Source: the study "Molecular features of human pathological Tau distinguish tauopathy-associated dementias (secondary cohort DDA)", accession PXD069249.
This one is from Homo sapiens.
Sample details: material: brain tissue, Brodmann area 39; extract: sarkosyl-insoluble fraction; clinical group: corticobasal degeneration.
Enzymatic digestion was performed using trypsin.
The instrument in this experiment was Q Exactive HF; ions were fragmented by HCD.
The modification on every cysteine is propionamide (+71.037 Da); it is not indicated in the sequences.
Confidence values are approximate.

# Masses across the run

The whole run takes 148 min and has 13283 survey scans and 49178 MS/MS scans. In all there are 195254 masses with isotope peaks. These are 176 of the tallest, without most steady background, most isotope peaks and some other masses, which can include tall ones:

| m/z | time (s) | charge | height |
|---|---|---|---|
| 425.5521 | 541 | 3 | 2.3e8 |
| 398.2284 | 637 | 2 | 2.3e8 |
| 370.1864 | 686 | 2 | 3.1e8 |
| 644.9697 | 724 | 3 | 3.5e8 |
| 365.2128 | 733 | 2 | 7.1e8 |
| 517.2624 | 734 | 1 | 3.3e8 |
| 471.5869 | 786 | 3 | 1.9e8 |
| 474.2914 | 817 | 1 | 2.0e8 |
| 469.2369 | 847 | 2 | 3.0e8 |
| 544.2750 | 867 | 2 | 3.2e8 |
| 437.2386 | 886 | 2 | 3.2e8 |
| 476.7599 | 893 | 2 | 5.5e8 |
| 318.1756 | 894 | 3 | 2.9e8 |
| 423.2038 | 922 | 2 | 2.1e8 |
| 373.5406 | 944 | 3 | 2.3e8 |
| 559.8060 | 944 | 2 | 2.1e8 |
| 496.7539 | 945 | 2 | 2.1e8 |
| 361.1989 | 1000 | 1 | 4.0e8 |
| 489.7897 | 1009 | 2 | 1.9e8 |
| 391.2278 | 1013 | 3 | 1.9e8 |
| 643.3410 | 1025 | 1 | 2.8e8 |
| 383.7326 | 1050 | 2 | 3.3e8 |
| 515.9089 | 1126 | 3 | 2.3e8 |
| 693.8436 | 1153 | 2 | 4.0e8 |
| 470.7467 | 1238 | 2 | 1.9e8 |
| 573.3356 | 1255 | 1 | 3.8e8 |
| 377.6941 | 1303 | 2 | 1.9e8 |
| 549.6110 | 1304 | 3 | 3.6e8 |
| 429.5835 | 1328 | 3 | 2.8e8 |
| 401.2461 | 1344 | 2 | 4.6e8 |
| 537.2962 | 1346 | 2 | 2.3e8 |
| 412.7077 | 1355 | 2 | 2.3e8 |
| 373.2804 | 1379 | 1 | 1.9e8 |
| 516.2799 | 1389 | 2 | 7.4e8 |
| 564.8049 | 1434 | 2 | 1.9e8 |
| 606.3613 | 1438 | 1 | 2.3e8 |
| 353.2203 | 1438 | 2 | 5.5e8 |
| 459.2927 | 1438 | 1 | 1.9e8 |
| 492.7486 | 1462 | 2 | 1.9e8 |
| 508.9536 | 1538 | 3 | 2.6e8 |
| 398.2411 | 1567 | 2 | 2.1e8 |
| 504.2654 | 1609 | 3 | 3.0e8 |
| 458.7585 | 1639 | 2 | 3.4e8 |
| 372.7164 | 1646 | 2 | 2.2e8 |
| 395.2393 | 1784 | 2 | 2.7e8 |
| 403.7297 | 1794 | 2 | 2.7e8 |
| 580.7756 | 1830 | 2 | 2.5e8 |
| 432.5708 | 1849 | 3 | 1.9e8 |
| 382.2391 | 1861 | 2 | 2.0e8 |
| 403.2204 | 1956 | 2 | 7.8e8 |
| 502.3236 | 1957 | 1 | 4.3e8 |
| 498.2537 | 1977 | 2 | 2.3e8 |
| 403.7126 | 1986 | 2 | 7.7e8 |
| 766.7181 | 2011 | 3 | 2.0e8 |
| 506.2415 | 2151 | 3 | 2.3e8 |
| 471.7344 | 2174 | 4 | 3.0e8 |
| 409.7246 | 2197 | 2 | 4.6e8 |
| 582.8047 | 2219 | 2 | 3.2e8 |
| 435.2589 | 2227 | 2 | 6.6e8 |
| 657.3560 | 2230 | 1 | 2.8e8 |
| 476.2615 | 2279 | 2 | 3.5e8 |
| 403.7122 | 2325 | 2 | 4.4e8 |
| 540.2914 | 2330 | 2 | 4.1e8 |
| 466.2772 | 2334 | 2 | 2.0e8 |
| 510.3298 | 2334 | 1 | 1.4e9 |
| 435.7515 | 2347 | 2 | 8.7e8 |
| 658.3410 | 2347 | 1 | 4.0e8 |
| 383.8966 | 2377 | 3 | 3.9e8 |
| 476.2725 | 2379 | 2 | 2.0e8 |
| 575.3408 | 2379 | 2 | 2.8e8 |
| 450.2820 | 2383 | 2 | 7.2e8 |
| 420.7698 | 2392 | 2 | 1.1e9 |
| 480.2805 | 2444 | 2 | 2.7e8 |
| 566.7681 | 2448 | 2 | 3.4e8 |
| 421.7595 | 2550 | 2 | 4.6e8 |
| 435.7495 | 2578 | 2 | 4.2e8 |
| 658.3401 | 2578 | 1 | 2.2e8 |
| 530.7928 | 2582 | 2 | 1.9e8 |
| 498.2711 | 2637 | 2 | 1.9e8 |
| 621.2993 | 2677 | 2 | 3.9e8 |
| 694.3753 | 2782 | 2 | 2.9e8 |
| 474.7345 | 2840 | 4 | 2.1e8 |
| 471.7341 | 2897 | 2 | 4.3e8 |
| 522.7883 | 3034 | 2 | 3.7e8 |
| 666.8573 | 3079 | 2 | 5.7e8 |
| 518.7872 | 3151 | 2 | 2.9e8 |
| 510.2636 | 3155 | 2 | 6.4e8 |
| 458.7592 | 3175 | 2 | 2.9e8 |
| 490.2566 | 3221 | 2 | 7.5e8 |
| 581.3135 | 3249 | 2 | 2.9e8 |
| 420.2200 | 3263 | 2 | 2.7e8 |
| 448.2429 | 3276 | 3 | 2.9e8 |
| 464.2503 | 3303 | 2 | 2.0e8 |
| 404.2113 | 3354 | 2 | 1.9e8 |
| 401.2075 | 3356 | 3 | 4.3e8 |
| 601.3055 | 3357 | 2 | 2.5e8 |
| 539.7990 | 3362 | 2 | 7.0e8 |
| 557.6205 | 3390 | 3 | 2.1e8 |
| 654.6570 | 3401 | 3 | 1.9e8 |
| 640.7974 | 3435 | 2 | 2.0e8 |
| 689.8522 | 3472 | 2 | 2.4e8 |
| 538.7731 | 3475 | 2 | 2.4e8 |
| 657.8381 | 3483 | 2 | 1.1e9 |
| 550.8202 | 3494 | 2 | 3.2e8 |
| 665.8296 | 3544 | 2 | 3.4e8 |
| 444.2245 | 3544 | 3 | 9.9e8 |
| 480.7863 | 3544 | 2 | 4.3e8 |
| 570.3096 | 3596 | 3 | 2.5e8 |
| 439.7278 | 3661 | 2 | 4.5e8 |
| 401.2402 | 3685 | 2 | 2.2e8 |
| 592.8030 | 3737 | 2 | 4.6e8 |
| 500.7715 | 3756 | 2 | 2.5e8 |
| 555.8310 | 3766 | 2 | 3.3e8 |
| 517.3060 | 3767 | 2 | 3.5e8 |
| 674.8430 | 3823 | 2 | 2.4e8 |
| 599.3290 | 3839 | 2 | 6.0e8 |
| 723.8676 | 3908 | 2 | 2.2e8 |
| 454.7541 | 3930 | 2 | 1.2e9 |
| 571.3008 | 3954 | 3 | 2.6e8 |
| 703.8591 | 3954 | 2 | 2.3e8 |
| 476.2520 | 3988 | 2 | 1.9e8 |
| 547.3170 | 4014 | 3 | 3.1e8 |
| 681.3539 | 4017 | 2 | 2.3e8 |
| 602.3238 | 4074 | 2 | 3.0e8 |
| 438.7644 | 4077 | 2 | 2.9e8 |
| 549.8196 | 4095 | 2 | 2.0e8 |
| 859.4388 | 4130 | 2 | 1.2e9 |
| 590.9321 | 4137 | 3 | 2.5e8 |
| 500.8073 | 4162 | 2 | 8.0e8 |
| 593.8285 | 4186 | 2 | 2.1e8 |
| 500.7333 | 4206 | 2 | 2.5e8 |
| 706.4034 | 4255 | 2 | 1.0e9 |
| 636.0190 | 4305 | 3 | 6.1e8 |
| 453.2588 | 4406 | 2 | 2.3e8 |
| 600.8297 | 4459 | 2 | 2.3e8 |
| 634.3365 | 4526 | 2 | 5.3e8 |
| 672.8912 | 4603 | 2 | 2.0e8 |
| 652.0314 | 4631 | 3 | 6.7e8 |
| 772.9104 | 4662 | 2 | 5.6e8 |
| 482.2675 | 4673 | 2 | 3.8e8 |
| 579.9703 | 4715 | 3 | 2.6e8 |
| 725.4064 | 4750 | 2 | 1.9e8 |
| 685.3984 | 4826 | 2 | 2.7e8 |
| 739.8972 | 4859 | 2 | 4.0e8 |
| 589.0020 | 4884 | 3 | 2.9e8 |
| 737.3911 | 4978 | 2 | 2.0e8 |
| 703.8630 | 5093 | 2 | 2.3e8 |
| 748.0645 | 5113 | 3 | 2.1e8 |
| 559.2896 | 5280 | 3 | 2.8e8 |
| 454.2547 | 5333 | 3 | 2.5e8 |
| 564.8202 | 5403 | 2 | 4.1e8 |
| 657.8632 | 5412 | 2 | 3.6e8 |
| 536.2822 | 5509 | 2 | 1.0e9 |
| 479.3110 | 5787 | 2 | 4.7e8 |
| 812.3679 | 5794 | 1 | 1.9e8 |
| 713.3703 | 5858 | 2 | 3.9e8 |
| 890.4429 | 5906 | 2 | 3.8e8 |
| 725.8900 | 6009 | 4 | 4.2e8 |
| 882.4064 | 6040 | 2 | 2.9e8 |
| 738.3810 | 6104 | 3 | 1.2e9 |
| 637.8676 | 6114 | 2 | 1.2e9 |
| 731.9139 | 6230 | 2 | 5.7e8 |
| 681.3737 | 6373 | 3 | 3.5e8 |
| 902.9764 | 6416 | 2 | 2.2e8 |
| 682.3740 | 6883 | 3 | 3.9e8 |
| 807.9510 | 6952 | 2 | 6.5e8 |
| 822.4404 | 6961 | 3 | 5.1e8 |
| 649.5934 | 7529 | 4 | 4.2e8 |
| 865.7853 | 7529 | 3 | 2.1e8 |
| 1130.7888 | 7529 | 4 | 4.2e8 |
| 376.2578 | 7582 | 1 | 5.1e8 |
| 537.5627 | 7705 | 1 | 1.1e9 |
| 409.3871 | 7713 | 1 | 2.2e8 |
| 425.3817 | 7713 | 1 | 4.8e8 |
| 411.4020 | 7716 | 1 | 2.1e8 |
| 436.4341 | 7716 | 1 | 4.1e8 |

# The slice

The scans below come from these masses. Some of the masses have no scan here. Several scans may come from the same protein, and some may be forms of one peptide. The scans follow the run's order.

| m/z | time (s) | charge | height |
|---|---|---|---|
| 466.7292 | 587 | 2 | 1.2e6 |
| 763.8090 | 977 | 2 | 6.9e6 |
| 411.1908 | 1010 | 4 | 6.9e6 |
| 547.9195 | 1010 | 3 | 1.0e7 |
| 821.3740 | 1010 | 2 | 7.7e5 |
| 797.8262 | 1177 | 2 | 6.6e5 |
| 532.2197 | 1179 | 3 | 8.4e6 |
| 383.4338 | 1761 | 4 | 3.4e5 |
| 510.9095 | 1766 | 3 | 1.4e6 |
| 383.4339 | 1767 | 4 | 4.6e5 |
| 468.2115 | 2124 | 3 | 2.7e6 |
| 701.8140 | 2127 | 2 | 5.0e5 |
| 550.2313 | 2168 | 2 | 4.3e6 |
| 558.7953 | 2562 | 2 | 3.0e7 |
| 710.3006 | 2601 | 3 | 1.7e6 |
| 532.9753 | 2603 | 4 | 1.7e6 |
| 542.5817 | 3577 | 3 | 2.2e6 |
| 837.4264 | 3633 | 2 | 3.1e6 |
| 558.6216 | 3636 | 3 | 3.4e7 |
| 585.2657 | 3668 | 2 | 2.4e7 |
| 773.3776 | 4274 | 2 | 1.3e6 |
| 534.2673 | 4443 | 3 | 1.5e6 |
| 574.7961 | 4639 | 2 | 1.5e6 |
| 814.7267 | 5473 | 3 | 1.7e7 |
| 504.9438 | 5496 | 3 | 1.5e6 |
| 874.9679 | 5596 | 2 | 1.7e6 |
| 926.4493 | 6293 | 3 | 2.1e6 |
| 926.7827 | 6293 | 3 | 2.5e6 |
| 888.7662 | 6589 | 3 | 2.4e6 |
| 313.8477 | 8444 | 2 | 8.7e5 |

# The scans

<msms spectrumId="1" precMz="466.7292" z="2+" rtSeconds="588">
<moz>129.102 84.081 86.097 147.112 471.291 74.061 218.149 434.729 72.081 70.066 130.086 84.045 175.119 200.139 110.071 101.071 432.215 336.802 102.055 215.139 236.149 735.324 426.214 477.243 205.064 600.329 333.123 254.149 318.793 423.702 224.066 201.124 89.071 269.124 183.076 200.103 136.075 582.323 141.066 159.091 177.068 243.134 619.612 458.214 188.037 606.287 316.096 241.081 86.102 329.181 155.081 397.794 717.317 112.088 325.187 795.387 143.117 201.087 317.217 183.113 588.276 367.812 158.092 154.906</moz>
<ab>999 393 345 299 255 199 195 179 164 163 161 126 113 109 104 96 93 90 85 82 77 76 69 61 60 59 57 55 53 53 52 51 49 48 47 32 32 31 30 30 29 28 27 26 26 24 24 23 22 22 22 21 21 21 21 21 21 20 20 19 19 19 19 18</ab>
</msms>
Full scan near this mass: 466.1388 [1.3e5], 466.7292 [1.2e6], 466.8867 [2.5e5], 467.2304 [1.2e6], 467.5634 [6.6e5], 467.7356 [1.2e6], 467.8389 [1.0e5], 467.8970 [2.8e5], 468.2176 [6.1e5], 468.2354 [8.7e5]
Identified fragments: 147.112 y1; 218.149 y2; 317.217 y3; 471.291 y5; 236.149 y5(2+); 600.329 y6; 205.064 b2; 333.123 b3; 129.102 y1-H2O; 130.086 y1-NH3; 200.139 y2-H2O; 201.124 y2-NH3; 582.323 y6-H2O; 141.066 b2-CH4SO; 269.124 b3-CH4SO; 316.096 b3-NH3; 177.068 a2; 434.729 parent-CH4SO(2+); 458.214 parent-NH3(2+); 254.149 internal PGV; 325.187 internal PGVA; 70.066 immonium P; 72.081 immonium V; 84.045 immonium E-H2O; 84.081 immonium K-NH3; 101.071 immonium Q; 102.055 immonium E
Peptide: M[Oxidation]GQEPGVAK (secure, 99%)
From: Claudin-11 (CLDN11, O75508)

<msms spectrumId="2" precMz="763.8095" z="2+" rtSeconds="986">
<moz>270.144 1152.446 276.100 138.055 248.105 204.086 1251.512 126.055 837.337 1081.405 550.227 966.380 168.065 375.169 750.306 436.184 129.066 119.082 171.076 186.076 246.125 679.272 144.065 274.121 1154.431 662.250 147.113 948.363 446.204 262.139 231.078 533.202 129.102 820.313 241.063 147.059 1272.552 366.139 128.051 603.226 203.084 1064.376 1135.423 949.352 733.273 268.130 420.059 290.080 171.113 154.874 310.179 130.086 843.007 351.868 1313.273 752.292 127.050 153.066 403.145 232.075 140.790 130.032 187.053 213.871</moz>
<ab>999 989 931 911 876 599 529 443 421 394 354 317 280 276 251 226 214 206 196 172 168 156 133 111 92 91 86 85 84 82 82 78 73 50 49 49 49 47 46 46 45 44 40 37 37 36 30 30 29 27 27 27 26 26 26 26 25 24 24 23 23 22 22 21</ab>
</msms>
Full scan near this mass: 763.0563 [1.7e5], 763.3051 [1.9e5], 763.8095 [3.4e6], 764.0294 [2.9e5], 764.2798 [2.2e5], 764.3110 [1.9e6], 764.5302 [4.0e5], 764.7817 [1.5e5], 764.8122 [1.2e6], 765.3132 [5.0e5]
Identified fragments: 147.113 y1; 262.139 y2; 436.184 y3; 550.227 y4; 679.272 y5; 750.306 y6; 837.337 y7; 966.380 y8; 1081.405 y9; 1152.446 y10; 1251.512 y11; 276.100 b2; 375.169 b3; 446.204 b4; 129.102 y1-H2O; 130.086 y1-NH3; 533.202 y4-NH3; 733.273 y6-NH3; 820.313 y7-NH3; 948.363 y8-H2O; 949.352 y8-NH3; 1064.376 y9-NH3; 1135.423 y10-NH3; 248.105 a2; 171.113 internal VA; 246.125 internal CV-CO; 274.121 internal CV; 290.080 internal CD; 403.145 internal ADES
Peptide: TCVADESAENCDK (secure, 99%)
From: Albumin (ALB, P02768)

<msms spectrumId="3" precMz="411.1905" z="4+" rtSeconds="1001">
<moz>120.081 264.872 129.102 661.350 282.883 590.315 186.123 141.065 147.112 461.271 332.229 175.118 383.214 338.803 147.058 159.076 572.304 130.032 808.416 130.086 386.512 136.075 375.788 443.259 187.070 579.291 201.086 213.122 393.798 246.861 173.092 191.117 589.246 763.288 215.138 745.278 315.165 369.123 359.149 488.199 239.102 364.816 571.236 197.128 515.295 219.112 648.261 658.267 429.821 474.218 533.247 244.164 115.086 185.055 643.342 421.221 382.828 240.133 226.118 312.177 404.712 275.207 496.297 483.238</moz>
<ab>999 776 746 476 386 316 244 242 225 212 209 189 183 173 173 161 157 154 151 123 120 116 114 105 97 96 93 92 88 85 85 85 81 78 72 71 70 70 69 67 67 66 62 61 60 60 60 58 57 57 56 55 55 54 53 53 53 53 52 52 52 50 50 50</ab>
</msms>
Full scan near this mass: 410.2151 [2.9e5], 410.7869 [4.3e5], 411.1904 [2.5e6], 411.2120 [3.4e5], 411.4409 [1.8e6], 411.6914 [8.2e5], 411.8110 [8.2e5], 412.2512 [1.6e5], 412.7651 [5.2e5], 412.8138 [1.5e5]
Identified fragments: 147.112 y1; 275.207 y2; 332.229 y3; 461.271 y4; 590.315 y5; 661.350 y6; 808.416 y7; 404.712 y7(2+); 187.070 b2; 129.102 y1-H2O; 130.086 y1-NH3; 443.259 y4-H2O; 572.304 y5-H2O; 643.342 y6-H2O; 159.076 a2; 315.165 internal EGK; 474.218 internal DKET; 488.199 internal DDKE; 120.081 immonium F
Peptide: ADDKETCFAEEGKK (secure, 99%)
From: Albumin (ALB, P02768)

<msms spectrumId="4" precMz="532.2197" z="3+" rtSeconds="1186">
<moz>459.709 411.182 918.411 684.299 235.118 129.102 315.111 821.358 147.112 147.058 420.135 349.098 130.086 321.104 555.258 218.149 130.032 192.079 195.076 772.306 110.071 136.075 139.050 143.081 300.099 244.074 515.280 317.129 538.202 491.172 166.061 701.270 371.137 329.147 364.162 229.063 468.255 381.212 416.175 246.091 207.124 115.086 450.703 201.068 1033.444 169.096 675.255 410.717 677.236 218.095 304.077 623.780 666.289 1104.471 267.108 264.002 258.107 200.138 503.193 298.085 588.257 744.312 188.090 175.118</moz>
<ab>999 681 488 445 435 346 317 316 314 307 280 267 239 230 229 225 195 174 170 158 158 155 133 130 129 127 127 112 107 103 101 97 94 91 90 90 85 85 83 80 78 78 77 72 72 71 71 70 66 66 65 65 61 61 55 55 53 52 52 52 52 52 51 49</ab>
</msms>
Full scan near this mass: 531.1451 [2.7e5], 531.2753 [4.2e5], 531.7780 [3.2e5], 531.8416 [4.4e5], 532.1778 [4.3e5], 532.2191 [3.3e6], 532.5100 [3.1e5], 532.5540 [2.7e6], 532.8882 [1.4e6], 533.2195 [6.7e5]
Identified fragments: 147.112 y1; 218.149 y2; 381.212 y3; 555.258 y4; 684.299 y5; 821.358 y6; 411.182 y6(2+); 918.411 y7; 459.709 y7(2+); 1033.444 y8; 1104.471 y9; 588.257 y10(2+); 623.780 y11(2+); 349.098 b2; 420.135 b3; 491.172 b4; 677.236 b6; 129.102 y1-H2O; 130.086 y1-NH3; 200.138 y2-H2O; 666.289 y5-H2O; 450.703 y7-H2O(2+); 147.058 a1; 321.104 a2; 115.086 internal AA-CO; 143.081 internal AA; 207.124 internal PH-CO; 218.095 internal CA-CO; 235.118 internal PH; 246.091 internal CA; 258.107 internal AAD; 267.108 internal HE; 317.129 internal CAA; 329.147 internal AAAD; 364.162 internal PHE; 538.202 internal PHEC; 701.270 internal PHECY; 772.306 internal PHECYA; 110.071 immonium H; 136.075 immonium Y
Peptide: CCAAADPHECYAK (secure, 99%)
From: Albumin (ALB, P02768)

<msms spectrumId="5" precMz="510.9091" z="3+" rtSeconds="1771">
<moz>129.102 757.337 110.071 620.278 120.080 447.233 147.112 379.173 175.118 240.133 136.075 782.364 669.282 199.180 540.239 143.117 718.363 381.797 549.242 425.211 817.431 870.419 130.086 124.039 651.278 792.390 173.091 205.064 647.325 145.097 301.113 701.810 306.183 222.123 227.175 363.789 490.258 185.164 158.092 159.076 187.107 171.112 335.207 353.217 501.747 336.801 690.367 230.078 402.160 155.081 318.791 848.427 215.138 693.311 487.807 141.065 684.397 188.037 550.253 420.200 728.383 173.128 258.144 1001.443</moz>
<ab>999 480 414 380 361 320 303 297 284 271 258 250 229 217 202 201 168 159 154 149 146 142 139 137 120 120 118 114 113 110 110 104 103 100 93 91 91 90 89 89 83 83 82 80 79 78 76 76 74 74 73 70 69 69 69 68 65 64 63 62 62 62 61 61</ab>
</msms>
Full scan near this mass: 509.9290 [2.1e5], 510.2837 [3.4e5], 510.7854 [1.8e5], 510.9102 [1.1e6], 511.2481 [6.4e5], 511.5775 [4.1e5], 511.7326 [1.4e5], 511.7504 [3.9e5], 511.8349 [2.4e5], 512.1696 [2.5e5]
Identified fragments: 175.118 y1; 420.200 y3; 549.242 y4; 620.278 y5; 757.337 y6; 379.173 y6(2+); 870.419 y7; 701.810 y12(2+); 158.092 y1-NH3; 301.113 internal AND; 402.160 internal TAND; 110.071 immonium H
Peptide: KTANDMIHAENMR (secure, 99%)
From: Moesin (MSN, P26038)

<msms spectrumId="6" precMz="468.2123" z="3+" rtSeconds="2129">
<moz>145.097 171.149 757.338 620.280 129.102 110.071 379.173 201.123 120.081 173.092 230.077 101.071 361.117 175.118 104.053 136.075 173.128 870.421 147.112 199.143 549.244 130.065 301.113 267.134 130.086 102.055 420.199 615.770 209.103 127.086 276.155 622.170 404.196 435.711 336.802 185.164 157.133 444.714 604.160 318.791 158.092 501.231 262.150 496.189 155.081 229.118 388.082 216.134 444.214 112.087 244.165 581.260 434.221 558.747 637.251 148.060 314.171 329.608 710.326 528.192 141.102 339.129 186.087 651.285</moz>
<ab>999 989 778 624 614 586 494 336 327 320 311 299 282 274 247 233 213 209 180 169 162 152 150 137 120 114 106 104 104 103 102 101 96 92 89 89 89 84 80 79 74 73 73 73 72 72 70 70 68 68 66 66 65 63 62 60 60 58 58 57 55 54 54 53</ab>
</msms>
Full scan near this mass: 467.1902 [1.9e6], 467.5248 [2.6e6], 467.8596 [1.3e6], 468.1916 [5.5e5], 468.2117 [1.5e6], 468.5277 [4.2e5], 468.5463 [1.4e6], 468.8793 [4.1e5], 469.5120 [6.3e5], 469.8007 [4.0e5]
Compared with scan 5, this peptide measures about 128.09 Da lighter. The peaks in common include that scan's y1, y3, y4, y5, y6, y6(2+) and y7.
Identified fragments: 175.118 y1; 420.199 y3; 549.244 y4; 620.280 y5; 757.338 y6; 379.173 y6(2+); 870.421 y7; 435.711 y7(2+); 501.231 y8(2+); 558.747 y9(2+); 615.770 y10(2+); 651.285 y11(2+); 173.092 b2; 158.092 y1-NH3; 155.081 b2-H2O; 145.097 a2; 186.087 internal AN; 209.103 internal HA; 230.077 internal ND; 301.113 internal AND; 361.117 internal NDM; 102.055 immonium E; 104.053 immonium M; 110.071 immonium H; 112.087 immonium R-NH3
Peptide: TANDMIHAENMR (secure, 99%)
From: Moesin (MSN, P26038)

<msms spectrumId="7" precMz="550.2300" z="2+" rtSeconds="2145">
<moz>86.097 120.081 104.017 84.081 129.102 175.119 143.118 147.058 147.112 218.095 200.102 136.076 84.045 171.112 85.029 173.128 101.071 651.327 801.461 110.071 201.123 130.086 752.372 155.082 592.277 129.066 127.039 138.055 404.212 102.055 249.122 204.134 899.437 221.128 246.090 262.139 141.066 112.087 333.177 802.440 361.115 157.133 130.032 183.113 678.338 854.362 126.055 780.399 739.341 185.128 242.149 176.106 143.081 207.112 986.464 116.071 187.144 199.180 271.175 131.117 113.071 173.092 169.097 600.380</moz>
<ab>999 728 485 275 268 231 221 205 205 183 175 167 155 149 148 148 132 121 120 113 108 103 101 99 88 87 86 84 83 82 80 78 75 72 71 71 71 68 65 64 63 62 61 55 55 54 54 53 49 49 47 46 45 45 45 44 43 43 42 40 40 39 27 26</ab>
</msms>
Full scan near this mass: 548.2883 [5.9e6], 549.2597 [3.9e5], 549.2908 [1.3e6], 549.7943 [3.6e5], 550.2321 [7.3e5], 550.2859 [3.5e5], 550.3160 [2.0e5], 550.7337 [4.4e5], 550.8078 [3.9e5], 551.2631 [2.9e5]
Identified fragments: 147.112 y1; 262.139 y2; 333.177 y3; 404.212 y4; 592.277 y6; 739.341 y7; 854.362 y8; 246.090 b2; 361.115 b3; 129.102 y1-H2O; 130.086 y1-NH3; 147.058 a1; 218.095 a2; 84.081 immonium K-NH3; 120.081 immonium F
Peptide: CADFGMAADK (secure, 99%)
From: Propionyl-CoA carboxylase beta chain, mitochondrial (PCCB, P05166)

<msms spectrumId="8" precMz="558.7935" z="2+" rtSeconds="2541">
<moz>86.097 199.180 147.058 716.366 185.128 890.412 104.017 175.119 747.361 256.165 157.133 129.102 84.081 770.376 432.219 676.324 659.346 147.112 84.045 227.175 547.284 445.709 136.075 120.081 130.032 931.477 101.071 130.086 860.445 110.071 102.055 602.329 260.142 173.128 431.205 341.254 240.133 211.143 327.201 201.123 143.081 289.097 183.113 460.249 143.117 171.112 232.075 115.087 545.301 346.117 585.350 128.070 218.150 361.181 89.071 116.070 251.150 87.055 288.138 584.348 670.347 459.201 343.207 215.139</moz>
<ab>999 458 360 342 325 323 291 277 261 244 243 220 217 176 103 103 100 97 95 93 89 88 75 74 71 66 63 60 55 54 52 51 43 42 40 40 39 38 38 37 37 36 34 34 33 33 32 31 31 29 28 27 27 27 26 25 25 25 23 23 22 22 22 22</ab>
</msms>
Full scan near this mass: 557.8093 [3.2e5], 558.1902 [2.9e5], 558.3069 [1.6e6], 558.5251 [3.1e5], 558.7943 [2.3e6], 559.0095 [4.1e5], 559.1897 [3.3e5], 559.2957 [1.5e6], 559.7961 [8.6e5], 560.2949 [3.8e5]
Identified fragments: 175.119 y1; 361.181 y3; 432.219 y4; 545.301 y5; 602.329 y6; 659.346 y7; 716.366 y8; 890.412 y9; 445.709 y9(2+); 227.175 b2; 199.180 a2; 115.087 internal AA-CO; 143.081 internal AA; 143.117 internal GI-CO; 157.133 internal IA-CO; 171.112 internal GI; 185.128 internal IA; 232.075 internal CG; 256.165 internal IAA; 260.142 internal LC-CO; 288.138 internal LC; 289.097 internal CGG; 346.117 internal CGGG; 86.097 immonium L/I
Peptide: LLCGGGIAADR (secure, 99%)
From: Aldehyde dehydrogenase, mitochondrial (ALDH2, P05091)

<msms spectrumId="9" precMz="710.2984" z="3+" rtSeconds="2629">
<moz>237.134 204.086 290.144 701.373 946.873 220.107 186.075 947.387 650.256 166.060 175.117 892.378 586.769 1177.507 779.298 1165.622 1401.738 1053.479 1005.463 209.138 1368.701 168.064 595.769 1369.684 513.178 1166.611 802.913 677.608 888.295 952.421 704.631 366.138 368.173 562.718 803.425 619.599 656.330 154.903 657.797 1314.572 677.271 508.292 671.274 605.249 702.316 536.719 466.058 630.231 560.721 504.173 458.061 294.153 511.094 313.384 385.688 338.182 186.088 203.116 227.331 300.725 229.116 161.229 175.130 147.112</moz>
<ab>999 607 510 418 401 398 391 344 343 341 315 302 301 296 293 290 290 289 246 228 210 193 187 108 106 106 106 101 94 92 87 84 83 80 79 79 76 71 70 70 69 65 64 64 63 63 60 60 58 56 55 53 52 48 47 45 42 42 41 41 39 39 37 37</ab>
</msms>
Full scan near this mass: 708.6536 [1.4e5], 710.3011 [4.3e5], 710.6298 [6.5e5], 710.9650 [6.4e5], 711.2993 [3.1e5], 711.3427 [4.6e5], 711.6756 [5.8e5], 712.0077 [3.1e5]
Identified fragments: 175.117 y1; 290.144 y2; 650.256 y5; 779.298 y6; 892.378 y7; 1005.463 y8; 1177.507 y10; 1314.572 y11; 657.797 y11(2+); 946.873 y15(2+); 677.271 y16(3+); 237.134 b2; 338.182 b3; 562.718 b9(2+); 209.138 a2; 704.631 parent-NH3(3+); 677.608 y16(3+) 13C
Peptide: VHTECCHGDLLECADDR (secure, 99%)
From: Albumin (ALB, P02768)

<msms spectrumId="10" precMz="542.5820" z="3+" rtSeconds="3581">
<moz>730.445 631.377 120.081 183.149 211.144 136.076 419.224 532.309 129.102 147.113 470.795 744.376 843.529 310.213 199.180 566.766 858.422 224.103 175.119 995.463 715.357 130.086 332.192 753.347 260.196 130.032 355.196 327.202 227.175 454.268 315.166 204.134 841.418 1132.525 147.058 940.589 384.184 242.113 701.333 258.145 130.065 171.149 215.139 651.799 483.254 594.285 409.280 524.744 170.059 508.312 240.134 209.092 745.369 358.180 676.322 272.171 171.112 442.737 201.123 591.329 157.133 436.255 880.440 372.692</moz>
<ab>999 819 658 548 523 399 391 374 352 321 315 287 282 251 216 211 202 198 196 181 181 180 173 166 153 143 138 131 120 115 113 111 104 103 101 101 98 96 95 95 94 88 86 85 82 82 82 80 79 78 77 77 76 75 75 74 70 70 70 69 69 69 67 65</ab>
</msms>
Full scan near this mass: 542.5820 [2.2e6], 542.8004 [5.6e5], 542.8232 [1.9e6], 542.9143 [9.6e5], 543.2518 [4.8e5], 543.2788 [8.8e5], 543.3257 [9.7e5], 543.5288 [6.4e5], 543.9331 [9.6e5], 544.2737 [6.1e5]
Identified fragments: 147.113 y1; 260.196 y2; 204.134 y3(2+); 508.312 y4; 880.440 y7; 995.463 y8; 1132.525 y9; 566.766 y9(2+); 129.102 y1-H2O; 130.086 y1-NH3; 147.058 a1; 120.081 immonium F
Peptide: CTAFHDNEETFLK (probable, 95%)
From: Albumin (ALB, P02768)

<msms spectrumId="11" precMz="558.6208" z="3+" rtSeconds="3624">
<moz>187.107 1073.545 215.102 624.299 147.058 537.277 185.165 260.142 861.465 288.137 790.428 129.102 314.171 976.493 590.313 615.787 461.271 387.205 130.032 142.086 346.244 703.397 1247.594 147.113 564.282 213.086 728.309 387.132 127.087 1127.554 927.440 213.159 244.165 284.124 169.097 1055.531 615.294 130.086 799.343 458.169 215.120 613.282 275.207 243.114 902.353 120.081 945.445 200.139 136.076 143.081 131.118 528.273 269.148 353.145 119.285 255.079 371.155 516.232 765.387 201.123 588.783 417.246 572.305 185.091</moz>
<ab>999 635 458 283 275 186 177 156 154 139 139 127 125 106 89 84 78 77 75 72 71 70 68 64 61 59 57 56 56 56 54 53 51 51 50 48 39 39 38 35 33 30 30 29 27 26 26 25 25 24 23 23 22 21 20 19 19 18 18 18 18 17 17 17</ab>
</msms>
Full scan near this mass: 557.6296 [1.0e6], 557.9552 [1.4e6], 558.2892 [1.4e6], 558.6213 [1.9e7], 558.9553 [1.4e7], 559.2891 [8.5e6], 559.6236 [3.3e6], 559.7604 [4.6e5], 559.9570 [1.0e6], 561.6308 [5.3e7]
Identified fragments: 147.113 y1; 275.207 y2; 346.244 y3; 461.271 y4; 590.313 y5; 703.397 y6; 790.428 y7; 861.465 y8; 976.493 y9; 1073.545 y10; 537.277 y10(2+); 1247.594 y11; 624.299 y11(2+); 215.102 b2; 314.171 b3; 129.102 y1-H2O; 130.086 y1-NH3; 572.305 y5-H2O; 387.205 y7-NH3(2+); 1055.531 y10-H2O; 528.273 y10-H2O(2+); 615.294 y11-H2O(2+); 615.787 y11-NH3(2+); 187.107 a2; 185.091 internal PD-CO; 185.165 internal VI-CO; 200.139 internal AK; 201.123 internal SL; 213.086 internal PD; 213.159 internal VI; 260.142 internal IC-CO; 284.124 internal PDA; 288.137 internal IC; 371.155 internal PDAS; 387.132 internal CPD; 458.169 internal CPDA; 613.282 internal PDASLE
Peptide: DVVICPDASLEDAKK (secure, 99%)
From: Parkinson disease protein 7 (PARK7, Q99497)

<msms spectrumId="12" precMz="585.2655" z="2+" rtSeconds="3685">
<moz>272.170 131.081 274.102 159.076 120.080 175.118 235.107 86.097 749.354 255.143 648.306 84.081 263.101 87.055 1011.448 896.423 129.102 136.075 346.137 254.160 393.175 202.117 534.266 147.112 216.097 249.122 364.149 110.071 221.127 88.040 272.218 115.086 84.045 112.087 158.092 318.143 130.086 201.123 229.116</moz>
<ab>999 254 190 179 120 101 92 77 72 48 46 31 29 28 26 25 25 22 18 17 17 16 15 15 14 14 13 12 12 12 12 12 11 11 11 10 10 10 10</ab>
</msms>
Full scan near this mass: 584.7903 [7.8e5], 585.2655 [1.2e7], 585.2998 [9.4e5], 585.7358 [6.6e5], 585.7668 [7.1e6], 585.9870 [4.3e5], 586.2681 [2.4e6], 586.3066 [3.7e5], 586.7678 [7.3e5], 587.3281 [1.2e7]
Identified fragments: 175.118 y1; 272.170 y2; 534.266 y4; 648.306 y5; 749.354 y6; 896.423 y7; 1011.448 y8; 159.076 b2; 274.102 b3; 158.092 y1-NH3; 254.160 y2-H2O; 255.143 y2-NH3; 131.081 a2; 216.097 internal TN; 221.127 internal FT-CO; 235.107 internal DF-CO; 249.122 internal FT; 263.101 internal DF; 346.137 internal DFT-H2O; 364.149 internal DFT; 87.055 immonium N; 88.040 immonium D; 112.087 immonium R-NH3; 120.080 immonium F
Peptide: SADFTNFDPR (secure, 99%)
From: Carbonic anhydrase 2 (CA2, P00918)

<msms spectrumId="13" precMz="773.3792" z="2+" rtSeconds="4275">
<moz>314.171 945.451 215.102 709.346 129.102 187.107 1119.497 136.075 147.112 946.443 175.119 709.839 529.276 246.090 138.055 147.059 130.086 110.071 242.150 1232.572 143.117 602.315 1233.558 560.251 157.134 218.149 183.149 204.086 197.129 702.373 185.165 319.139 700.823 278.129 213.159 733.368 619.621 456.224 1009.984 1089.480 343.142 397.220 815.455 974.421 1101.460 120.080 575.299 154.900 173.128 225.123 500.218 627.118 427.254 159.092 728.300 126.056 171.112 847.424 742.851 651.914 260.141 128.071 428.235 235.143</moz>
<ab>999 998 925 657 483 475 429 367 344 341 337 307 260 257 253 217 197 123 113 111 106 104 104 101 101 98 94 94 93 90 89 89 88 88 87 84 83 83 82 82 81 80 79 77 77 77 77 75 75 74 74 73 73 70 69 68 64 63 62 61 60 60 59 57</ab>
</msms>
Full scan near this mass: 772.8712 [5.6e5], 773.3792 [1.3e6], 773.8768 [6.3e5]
Compared with scan 11, the neutral mass is about 128.10 Da lighter. Recurring here: scan 11's b2, b3 and y1. Shifted by that mass: that scan's y3 to 218.149 (y2 here), y6 to 575.299 (y5 here), y8 to 733.368 (y7 here), y10 to 945.451 (y9 here), y11 to 1119.497 (y10 here).
Identified fragments: 147.112 y1; 218.149 y2; 575.299 y5; 733.368 y7; 945.451 y9; 1119.497 y10; 560.251 y10(2+); 1232.572 y11; 215.102 b2; 314.171 b3; 427.254 b4; 129.102 y1-H2O; 130.086 y1-NH3; 187.107 a2; 185.165 internal VI-CO; 213.159 internal VI; 500.218 internal ICPD
Peptide: DVVICPDASLEDAK (secure, 99%)
From: Parkinson disease protein 7 (PARK7, Q99497)

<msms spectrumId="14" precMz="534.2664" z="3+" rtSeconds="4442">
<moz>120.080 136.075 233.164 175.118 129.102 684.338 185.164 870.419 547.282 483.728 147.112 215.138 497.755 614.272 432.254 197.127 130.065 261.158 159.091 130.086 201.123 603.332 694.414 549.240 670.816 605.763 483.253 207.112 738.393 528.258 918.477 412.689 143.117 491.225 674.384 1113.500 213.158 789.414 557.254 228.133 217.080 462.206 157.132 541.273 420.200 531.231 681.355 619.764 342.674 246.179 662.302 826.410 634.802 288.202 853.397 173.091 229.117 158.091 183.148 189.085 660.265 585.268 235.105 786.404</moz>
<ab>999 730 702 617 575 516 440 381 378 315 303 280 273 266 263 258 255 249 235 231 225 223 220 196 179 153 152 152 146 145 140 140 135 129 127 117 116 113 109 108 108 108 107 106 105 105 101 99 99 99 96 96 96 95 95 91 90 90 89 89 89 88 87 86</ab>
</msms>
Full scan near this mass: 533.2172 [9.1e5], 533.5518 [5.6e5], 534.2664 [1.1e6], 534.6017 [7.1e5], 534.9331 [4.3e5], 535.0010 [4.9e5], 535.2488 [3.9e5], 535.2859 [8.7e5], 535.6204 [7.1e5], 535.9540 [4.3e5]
Identified fragments: 175.118 y1; 432.254 y4; 547.282 y5; 684.338 y6; 342.674 y6(2+); 870.419 y7; 1113.500 y9; 557.254 y9(2+); 614.272 y10(2+); 670.816 y11(2+); 261.158 b2; 585.268 b9(2+); 158.091 y1-NH3; 853.397 y7-NH3; 491.225 y8-H2O(2+); 605.763 y10-NH3(2+); 662.302 y11-NH3(2+); 233.164 a2; 528.258 parent-H2O(3+); 228.133 internal IN; 120.080 immonium F; 159.091 immonium W
Peptide: IFINNEWHDAVSR (secure, 99%)
From: Aldehyde dehydrogenase, mitochondrial (ALDH2, P05091)

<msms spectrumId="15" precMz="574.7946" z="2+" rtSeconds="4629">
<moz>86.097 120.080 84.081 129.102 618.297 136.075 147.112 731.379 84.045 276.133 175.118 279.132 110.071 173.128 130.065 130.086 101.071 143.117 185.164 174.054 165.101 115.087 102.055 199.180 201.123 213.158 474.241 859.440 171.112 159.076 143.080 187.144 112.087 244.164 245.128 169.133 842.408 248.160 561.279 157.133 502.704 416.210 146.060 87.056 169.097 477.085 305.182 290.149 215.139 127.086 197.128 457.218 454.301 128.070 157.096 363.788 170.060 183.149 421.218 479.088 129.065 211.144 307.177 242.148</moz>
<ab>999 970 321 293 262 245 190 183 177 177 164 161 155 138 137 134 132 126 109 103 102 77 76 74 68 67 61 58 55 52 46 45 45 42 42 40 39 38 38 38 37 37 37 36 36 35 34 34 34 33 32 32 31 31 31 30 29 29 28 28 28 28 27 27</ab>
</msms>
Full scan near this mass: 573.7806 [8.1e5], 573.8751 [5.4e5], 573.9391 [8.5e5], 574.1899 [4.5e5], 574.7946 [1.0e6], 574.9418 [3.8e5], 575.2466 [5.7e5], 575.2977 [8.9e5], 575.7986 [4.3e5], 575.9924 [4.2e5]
Identified fragments: 175.118 y1; 474.241 y3; 561.279 y4; 618.297 y5; 731.379 y6; 859.440 y7; 143.080 b2; 290.149 b3; 457.218 y3-NH3; 842.408 y7-NH3; 421.218 y7-H2O(2+); 115.087 a2; 143.117 internal LG-CO; 171.112 internal LG; 242.148 internal QL; 276.133 internal FQ; 84.045 immonium Q-NH3; 86.097 immonium L/I; 101.071 immonium Q; 112.087 immonium R-NH3; 120.080 immonium F
Peptide: AAFQLGSPW[Oxidation]R (uncertain, 55%); AAFQLGSP[Oxidation]WR (outside chance, 15%); anything else (outside chance, 30%)
The fragments leave the site open.
From: Aldehyde dehydrogenase, mitochondrial (ALDH2, P05091), if the peptide is right

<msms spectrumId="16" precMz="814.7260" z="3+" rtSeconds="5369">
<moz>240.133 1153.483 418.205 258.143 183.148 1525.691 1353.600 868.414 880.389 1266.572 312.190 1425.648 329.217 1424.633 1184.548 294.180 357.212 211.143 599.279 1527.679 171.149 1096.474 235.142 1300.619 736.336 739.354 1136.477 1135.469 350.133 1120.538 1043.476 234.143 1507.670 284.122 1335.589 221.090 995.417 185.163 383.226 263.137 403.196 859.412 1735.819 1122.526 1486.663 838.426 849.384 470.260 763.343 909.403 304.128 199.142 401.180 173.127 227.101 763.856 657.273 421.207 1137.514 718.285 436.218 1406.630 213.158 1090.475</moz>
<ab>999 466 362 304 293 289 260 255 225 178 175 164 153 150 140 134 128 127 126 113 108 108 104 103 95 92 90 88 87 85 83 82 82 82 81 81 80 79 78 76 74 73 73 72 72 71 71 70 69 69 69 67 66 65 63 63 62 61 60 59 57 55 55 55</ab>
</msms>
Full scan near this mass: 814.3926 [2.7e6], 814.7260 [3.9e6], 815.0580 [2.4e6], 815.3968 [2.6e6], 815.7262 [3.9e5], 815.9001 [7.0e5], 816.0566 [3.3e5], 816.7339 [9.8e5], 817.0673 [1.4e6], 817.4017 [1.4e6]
Identified fragments: 1096.474 y9; 258.143 y2-H2O; 421.207 y3-H2O; 859.412 b15-H2O(2+)
Peptide: M[Oxidation]FLRTREPALDGGFQMHYEK (outside chance, 25%); anything else (favoured, 75%)

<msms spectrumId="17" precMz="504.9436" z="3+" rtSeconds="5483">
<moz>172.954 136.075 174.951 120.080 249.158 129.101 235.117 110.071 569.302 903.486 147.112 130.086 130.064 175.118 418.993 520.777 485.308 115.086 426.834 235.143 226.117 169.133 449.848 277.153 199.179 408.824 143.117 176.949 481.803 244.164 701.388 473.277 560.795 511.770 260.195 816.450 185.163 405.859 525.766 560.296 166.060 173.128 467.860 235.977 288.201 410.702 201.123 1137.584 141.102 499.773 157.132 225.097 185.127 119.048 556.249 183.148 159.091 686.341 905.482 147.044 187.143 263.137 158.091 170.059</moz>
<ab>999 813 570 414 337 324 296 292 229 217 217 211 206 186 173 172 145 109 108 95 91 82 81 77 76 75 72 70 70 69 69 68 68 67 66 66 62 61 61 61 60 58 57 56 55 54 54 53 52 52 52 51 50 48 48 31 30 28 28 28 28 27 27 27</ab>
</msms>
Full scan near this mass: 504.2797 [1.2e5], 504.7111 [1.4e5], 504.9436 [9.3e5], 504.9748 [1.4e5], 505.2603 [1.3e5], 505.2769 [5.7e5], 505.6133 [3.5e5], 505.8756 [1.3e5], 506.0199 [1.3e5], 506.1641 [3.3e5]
Identified fragments: 147.112 y1; 260.195 y2; 485.308 y4; 816.450 y6; 903.486 y7; 520.777 y8(2+); 569.302 y9(2+); 277.153 b2; 473.277 b4; 129.101 y1-H2O; 130.086 y1-NH3; 686.341 y5-NH3; 511.770 y8-H2O(2+); 560.296 y9-H2O(2+); 560.795 y9-NH3(2+); 249.158 a2; 556.249 internal HSLW[Dioxidation]; 110.071 immonium H; 136.075 immonium Y; 159.091 immonium W
Peptide: LYVPHSLW[Dioxidation]PQIK (probable, 90%)
From: Delta-1-pyrroline-5-carboxylate dehydrogenase, mitochondrial (ALDH4A1, P30038)

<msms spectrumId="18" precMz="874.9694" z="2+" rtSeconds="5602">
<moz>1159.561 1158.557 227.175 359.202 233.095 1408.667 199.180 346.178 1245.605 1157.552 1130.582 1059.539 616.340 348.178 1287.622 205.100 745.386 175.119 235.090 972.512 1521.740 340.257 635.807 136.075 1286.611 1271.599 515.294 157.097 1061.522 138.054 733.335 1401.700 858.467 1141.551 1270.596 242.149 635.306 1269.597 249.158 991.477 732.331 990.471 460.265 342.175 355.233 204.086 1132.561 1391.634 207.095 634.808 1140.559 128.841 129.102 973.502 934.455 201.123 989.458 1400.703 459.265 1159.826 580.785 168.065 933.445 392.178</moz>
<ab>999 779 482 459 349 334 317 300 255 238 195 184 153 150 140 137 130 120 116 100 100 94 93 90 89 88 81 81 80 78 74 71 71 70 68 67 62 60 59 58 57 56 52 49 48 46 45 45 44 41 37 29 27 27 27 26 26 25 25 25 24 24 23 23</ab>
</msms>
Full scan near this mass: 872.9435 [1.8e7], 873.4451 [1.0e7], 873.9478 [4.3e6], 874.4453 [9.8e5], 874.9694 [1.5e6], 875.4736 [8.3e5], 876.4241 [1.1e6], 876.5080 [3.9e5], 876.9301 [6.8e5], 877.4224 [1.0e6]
Identified fragments: 175.119 y1; 359.202 y3; 515.294 y5; 616.340 y6; 745.386 y7; 858.467 y8; 972.512 y9; 1059.539 y10; 1130.582 y11; 1245.605 y12; 1408.667 y13; 1521.740 y14; 227.175 b2; 340.257 b3; 342.175 y3-NH3; 1391.634 y13-NH3; 199.180 a2; 392.178 internal IYD; 136.075 immonium Y
Peptide: LLIYDASNLETGVPSR selected as M+1 (probable, 90%)

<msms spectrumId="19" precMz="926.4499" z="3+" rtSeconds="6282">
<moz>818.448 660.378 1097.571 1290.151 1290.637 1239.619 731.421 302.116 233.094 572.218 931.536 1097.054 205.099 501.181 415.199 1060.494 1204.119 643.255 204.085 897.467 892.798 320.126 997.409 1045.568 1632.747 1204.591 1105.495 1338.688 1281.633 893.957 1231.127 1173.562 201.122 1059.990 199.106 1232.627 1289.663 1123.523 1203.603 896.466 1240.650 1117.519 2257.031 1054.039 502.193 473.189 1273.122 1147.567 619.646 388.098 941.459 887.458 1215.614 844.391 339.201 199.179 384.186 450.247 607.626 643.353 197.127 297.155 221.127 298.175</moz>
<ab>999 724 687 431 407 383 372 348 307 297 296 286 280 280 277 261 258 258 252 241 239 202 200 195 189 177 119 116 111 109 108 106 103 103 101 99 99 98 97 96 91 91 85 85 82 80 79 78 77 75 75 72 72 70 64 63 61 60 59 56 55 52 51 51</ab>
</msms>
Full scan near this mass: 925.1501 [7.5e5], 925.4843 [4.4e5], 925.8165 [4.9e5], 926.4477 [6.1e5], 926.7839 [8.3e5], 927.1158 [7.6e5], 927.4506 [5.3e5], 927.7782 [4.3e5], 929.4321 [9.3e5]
Identified fragments: 450.247 y3; 660.378 y5; 731.421 y6; 818.448 y7; 931.536 y8; 1045.568 y9; 941.459 y17(2+); 1123.523 y20(2+); 1273.122 y23(2+); 233.094 b2; 320.126 b3; 1203.603 b11; 643.353 y5-NH3; 302.116 b3-H2O; 415.199 b4-H2O; 205.099 a2; 339.201 internal PLQ
Peptide: TMSIVSYNHLGNNDGENLSAPLQFR (probable, 90%)
From: Inositol-3-phosphate synthase 1 (ISYNA1, Q9NPH2)

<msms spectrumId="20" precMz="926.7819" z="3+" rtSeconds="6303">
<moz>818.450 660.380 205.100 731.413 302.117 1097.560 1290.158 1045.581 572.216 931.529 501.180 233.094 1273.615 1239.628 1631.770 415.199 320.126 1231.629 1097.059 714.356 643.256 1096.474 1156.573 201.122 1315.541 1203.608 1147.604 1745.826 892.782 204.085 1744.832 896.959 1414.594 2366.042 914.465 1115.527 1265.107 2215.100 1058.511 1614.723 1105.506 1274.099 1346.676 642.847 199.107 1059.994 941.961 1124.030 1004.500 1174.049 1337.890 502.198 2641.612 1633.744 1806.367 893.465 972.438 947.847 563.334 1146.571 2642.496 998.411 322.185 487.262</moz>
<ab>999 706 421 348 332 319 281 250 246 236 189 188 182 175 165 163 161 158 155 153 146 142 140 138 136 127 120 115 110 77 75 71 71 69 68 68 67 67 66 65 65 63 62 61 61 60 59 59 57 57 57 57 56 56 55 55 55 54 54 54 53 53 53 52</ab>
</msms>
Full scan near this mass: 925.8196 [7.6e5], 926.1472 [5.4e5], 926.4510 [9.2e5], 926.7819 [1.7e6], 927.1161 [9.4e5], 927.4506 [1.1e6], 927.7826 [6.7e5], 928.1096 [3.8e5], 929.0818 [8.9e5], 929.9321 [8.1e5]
Identified fragments: 322.185 y2; 563.334 y4; 660.380 y5; 731.413 y6; 818.450 y7; 931.529 y8; 1045.581 y9; 1231.629 y11; 1346.676 y12; 1745.826 y16; 941.961 y17(2+); 1124.030 y20(2+); 1273.615 y23(2+); 233.094 b2; 320.126 b3; 1146.571 b10; 1059.994 b20(2+); 1614.723 y15-H2O; 1115.527 y20-NH3(2+); 1265.107 y23-NH3(2+); 302.117 b3-H2O; 415.199 b4-H2O; 972.438 b18-NH3(2+); 205.100 a2; 201.122 internal SI
Peptide: TMSIVSYNHLGNN[Deamidated]DGENLSAPLQFR (outside chance, 35%); TMSIVSYNHLGN[Deamidated]NDGENLSAPLQFR (outside chance, 30%); TMSIVSYN[Deamidated]HLGNNDGENLSAPLQFR (outside chance, 20%); TMSIVSYNHLGNNDGENLSAPLQFR selected as M+1 (outside chance, 10%)
From: Inositol-3-phosphate synthase 1 (ISYNA1, Q9NPH2)

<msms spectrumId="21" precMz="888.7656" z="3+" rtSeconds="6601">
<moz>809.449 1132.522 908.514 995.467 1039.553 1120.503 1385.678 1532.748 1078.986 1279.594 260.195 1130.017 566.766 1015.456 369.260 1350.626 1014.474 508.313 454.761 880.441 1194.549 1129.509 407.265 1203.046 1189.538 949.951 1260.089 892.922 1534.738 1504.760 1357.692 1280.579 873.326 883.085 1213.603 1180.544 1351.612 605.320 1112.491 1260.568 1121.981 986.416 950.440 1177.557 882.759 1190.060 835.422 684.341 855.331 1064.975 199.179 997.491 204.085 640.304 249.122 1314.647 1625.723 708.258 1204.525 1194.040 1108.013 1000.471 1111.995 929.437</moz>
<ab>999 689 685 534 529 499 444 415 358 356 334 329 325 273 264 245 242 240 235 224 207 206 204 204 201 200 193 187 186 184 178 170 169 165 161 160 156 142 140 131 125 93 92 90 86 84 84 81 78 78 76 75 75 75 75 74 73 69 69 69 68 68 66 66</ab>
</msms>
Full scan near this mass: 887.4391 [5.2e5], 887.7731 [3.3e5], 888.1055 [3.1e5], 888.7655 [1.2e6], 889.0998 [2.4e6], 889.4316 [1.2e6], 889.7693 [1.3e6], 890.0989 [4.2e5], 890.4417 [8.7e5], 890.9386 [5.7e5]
Against scan 10, this peptide measures about 1038.55 Da heavier. Shared peaks include that scan's y2, y4, y7, y8, y9 and y9(2+).
Identified fragments: 260.195 y2; 407.265 y3; 508.313 y4; 880.441 y7; 995.467 y8; 1132.522 y9; 566.766 y9(2+); 1279.594 y10; 640.304 y10(2+); 1350.626 y11; 1625.723 y13; 369.260 b3; 809.449 b7; 908.514 b8; 454.761 b8(2+); 1039.553 b9; 1213.603 b10; 1314.647 b11; 1385.678 b12; 1532.748 b13; 835.422 b14(2+); 892.922 b15(2+); 949.951 b16(2+); 1014.474 b17(2+); 1078.986 b18(2+); 1129.509 b19(2+); 1203.046 b20(2+); 684.341 b12-H2O(2+); 1120.503 b19-H2O(2+); 1194.040 b20-H2O(2+); 1194.549 b20-NH3(2+); 1357.692 a12; 1504.760 a13; 882.759 parent-H2O(3+); 883.085 parent-NH3(3+); 249.122 internal TF; 1130.017 b19(2+) 13C
Peptide: LVRPEVDVMCTAFHDNEETFLK (secure, 99%)
From: Albumin (ALB, P02768)

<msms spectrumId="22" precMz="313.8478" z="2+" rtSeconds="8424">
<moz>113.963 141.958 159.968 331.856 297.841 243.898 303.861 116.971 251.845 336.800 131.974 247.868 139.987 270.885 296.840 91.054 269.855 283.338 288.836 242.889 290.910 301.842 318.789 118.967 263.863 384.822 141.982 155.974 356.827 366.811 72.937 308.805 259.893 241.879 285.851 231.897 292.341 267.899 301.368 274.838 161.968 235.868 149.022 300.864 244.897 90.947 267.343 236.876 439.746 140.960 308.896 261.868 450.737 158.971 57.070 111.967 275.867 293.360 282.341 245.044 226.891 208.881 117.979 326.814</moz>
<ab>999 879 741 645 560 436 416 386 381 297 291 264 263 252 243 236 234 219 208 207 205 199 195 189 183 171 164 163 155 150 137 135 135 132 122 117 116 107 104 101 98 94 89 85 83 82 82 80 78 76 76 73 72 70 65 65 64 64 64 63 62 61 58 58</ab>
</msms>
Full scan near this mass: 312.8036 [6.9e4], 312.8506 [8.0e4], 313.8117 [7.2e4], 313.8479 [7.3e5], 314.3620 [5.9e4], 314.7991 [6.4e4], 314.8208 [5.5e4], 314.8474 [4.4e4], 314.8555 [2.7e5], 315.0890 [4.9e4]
Identified fragments: no assignments
Peptide: no peptide assigned

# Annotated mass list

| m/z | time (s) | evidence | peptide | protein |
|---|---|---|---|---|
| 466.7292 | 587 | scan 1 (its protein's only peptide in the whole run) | M[Oxidation]GQEPGVAK | CLDN11 (rests on one peptide) |
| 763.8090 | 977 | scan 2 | TCVADESAENCDK | ALB |
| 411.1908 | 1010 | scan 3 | ADDKETCFAEEGKK | ALB |
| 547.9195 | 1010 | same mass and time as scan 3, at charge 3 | ADDKETCFAEEGKK | ALB |
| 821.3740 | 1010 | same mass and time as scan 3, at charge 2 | ADDKETCFAEEGKK | ALB |
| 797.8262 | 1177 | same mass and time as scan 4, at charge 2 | CCAAADPHECYAK | ALB |
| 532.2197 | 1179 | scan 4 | CCAAADPHECYAK | ALB |
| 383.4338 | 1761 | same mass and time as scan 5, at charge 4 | KTANDMIHAENMR | MSN |
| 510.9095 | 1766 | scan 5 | KTANDMIHAENMR | MSN |
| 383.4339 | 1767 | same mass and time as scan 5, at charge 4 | KTANDMIHAENMR | MSN |
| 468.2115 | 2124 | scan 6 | TANDMIHAENMR | MSN |
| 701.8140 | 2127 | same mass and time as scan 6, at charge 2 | TANDMIHAENMR | MSN |
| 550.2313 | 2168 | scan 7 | CADFGMAADK | PCCB |
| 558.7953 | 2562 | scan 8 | LLCGGGIAADR | ALDH2 |
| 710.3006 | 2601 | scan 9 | VHTECCHGDLLECADDR | ALB |
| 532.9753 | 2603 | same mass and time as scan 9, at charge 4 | VHTECCHGDLLECADDR | ALB |
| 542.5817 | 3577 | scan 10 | CTAFHDNEETFLK | ALB |
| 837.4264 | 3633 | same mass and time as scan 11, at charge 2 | DVVICPDASLEDAKK | PARK7 |
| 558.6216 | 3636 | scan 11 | DVVICPDASLEDAKK | PARK7 |
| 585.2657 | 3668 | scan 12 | SADFTNFDPR | CA2 |
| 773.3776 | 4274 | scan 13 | DVVICPDASLEDAK | PARK7 |
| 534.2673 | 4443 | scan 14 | IFINNEWHDAVSR | ALDH2 |
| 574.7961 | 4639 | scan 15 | AAFQLGSPW[Oxidation]R (uncertain) | ALDH2, if the peptide is right |
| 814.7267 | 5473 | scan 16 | M[Oxidation]FLRTREPALDGGFQMHYEK (only a guess) | - |
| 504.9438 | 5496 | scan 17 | LYVPHSLW[Dioxidation]PQIK | ALDH4A1 |
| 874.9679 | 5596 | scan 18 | LLIYDASNLETGVPSR selected as M+1 | - |
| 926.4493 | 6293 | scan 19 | TMSIVSYNHLGNNDGENLSAPLQFR | ISYNA1 |
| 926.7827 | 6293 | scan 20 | TMSIVSYNHLGNN[Deamidated]DGENLSAPLQFR (modification uncertain) | ISYNA1 |
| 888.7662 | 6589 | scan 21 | LVRPEVDVMCTAFHDNEETFLK | ALB |
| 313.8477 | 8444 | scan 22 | unassigned | - |

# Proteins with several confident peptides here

- Scans 2, 3, 4, 9, 10 and 21: 6 peptides of Albumin (ALB, P02768). These scans cover residues 76-88, 139-160, 265-281, 384-396 and 585-598 of its 609 residues.
- Scans 5 and 6: 2 peptides of Moesin (MSN, P26038). These scans cover residues 538-550 of its 577 residues.
- Scans 8 and 14: 2 peptides of Aldehyde dehydrogenase, mitochondrial (ALDH2, P05091). These scans cover residues 39-51 and 384-394 of its 517 residues. Scan 15 may belong here too.
- Scans 11 and 13: 2 peptides of Parkinson disease protein 7 (PARK7, Q99497). These scans cover residues 49-63 of its 189 residues.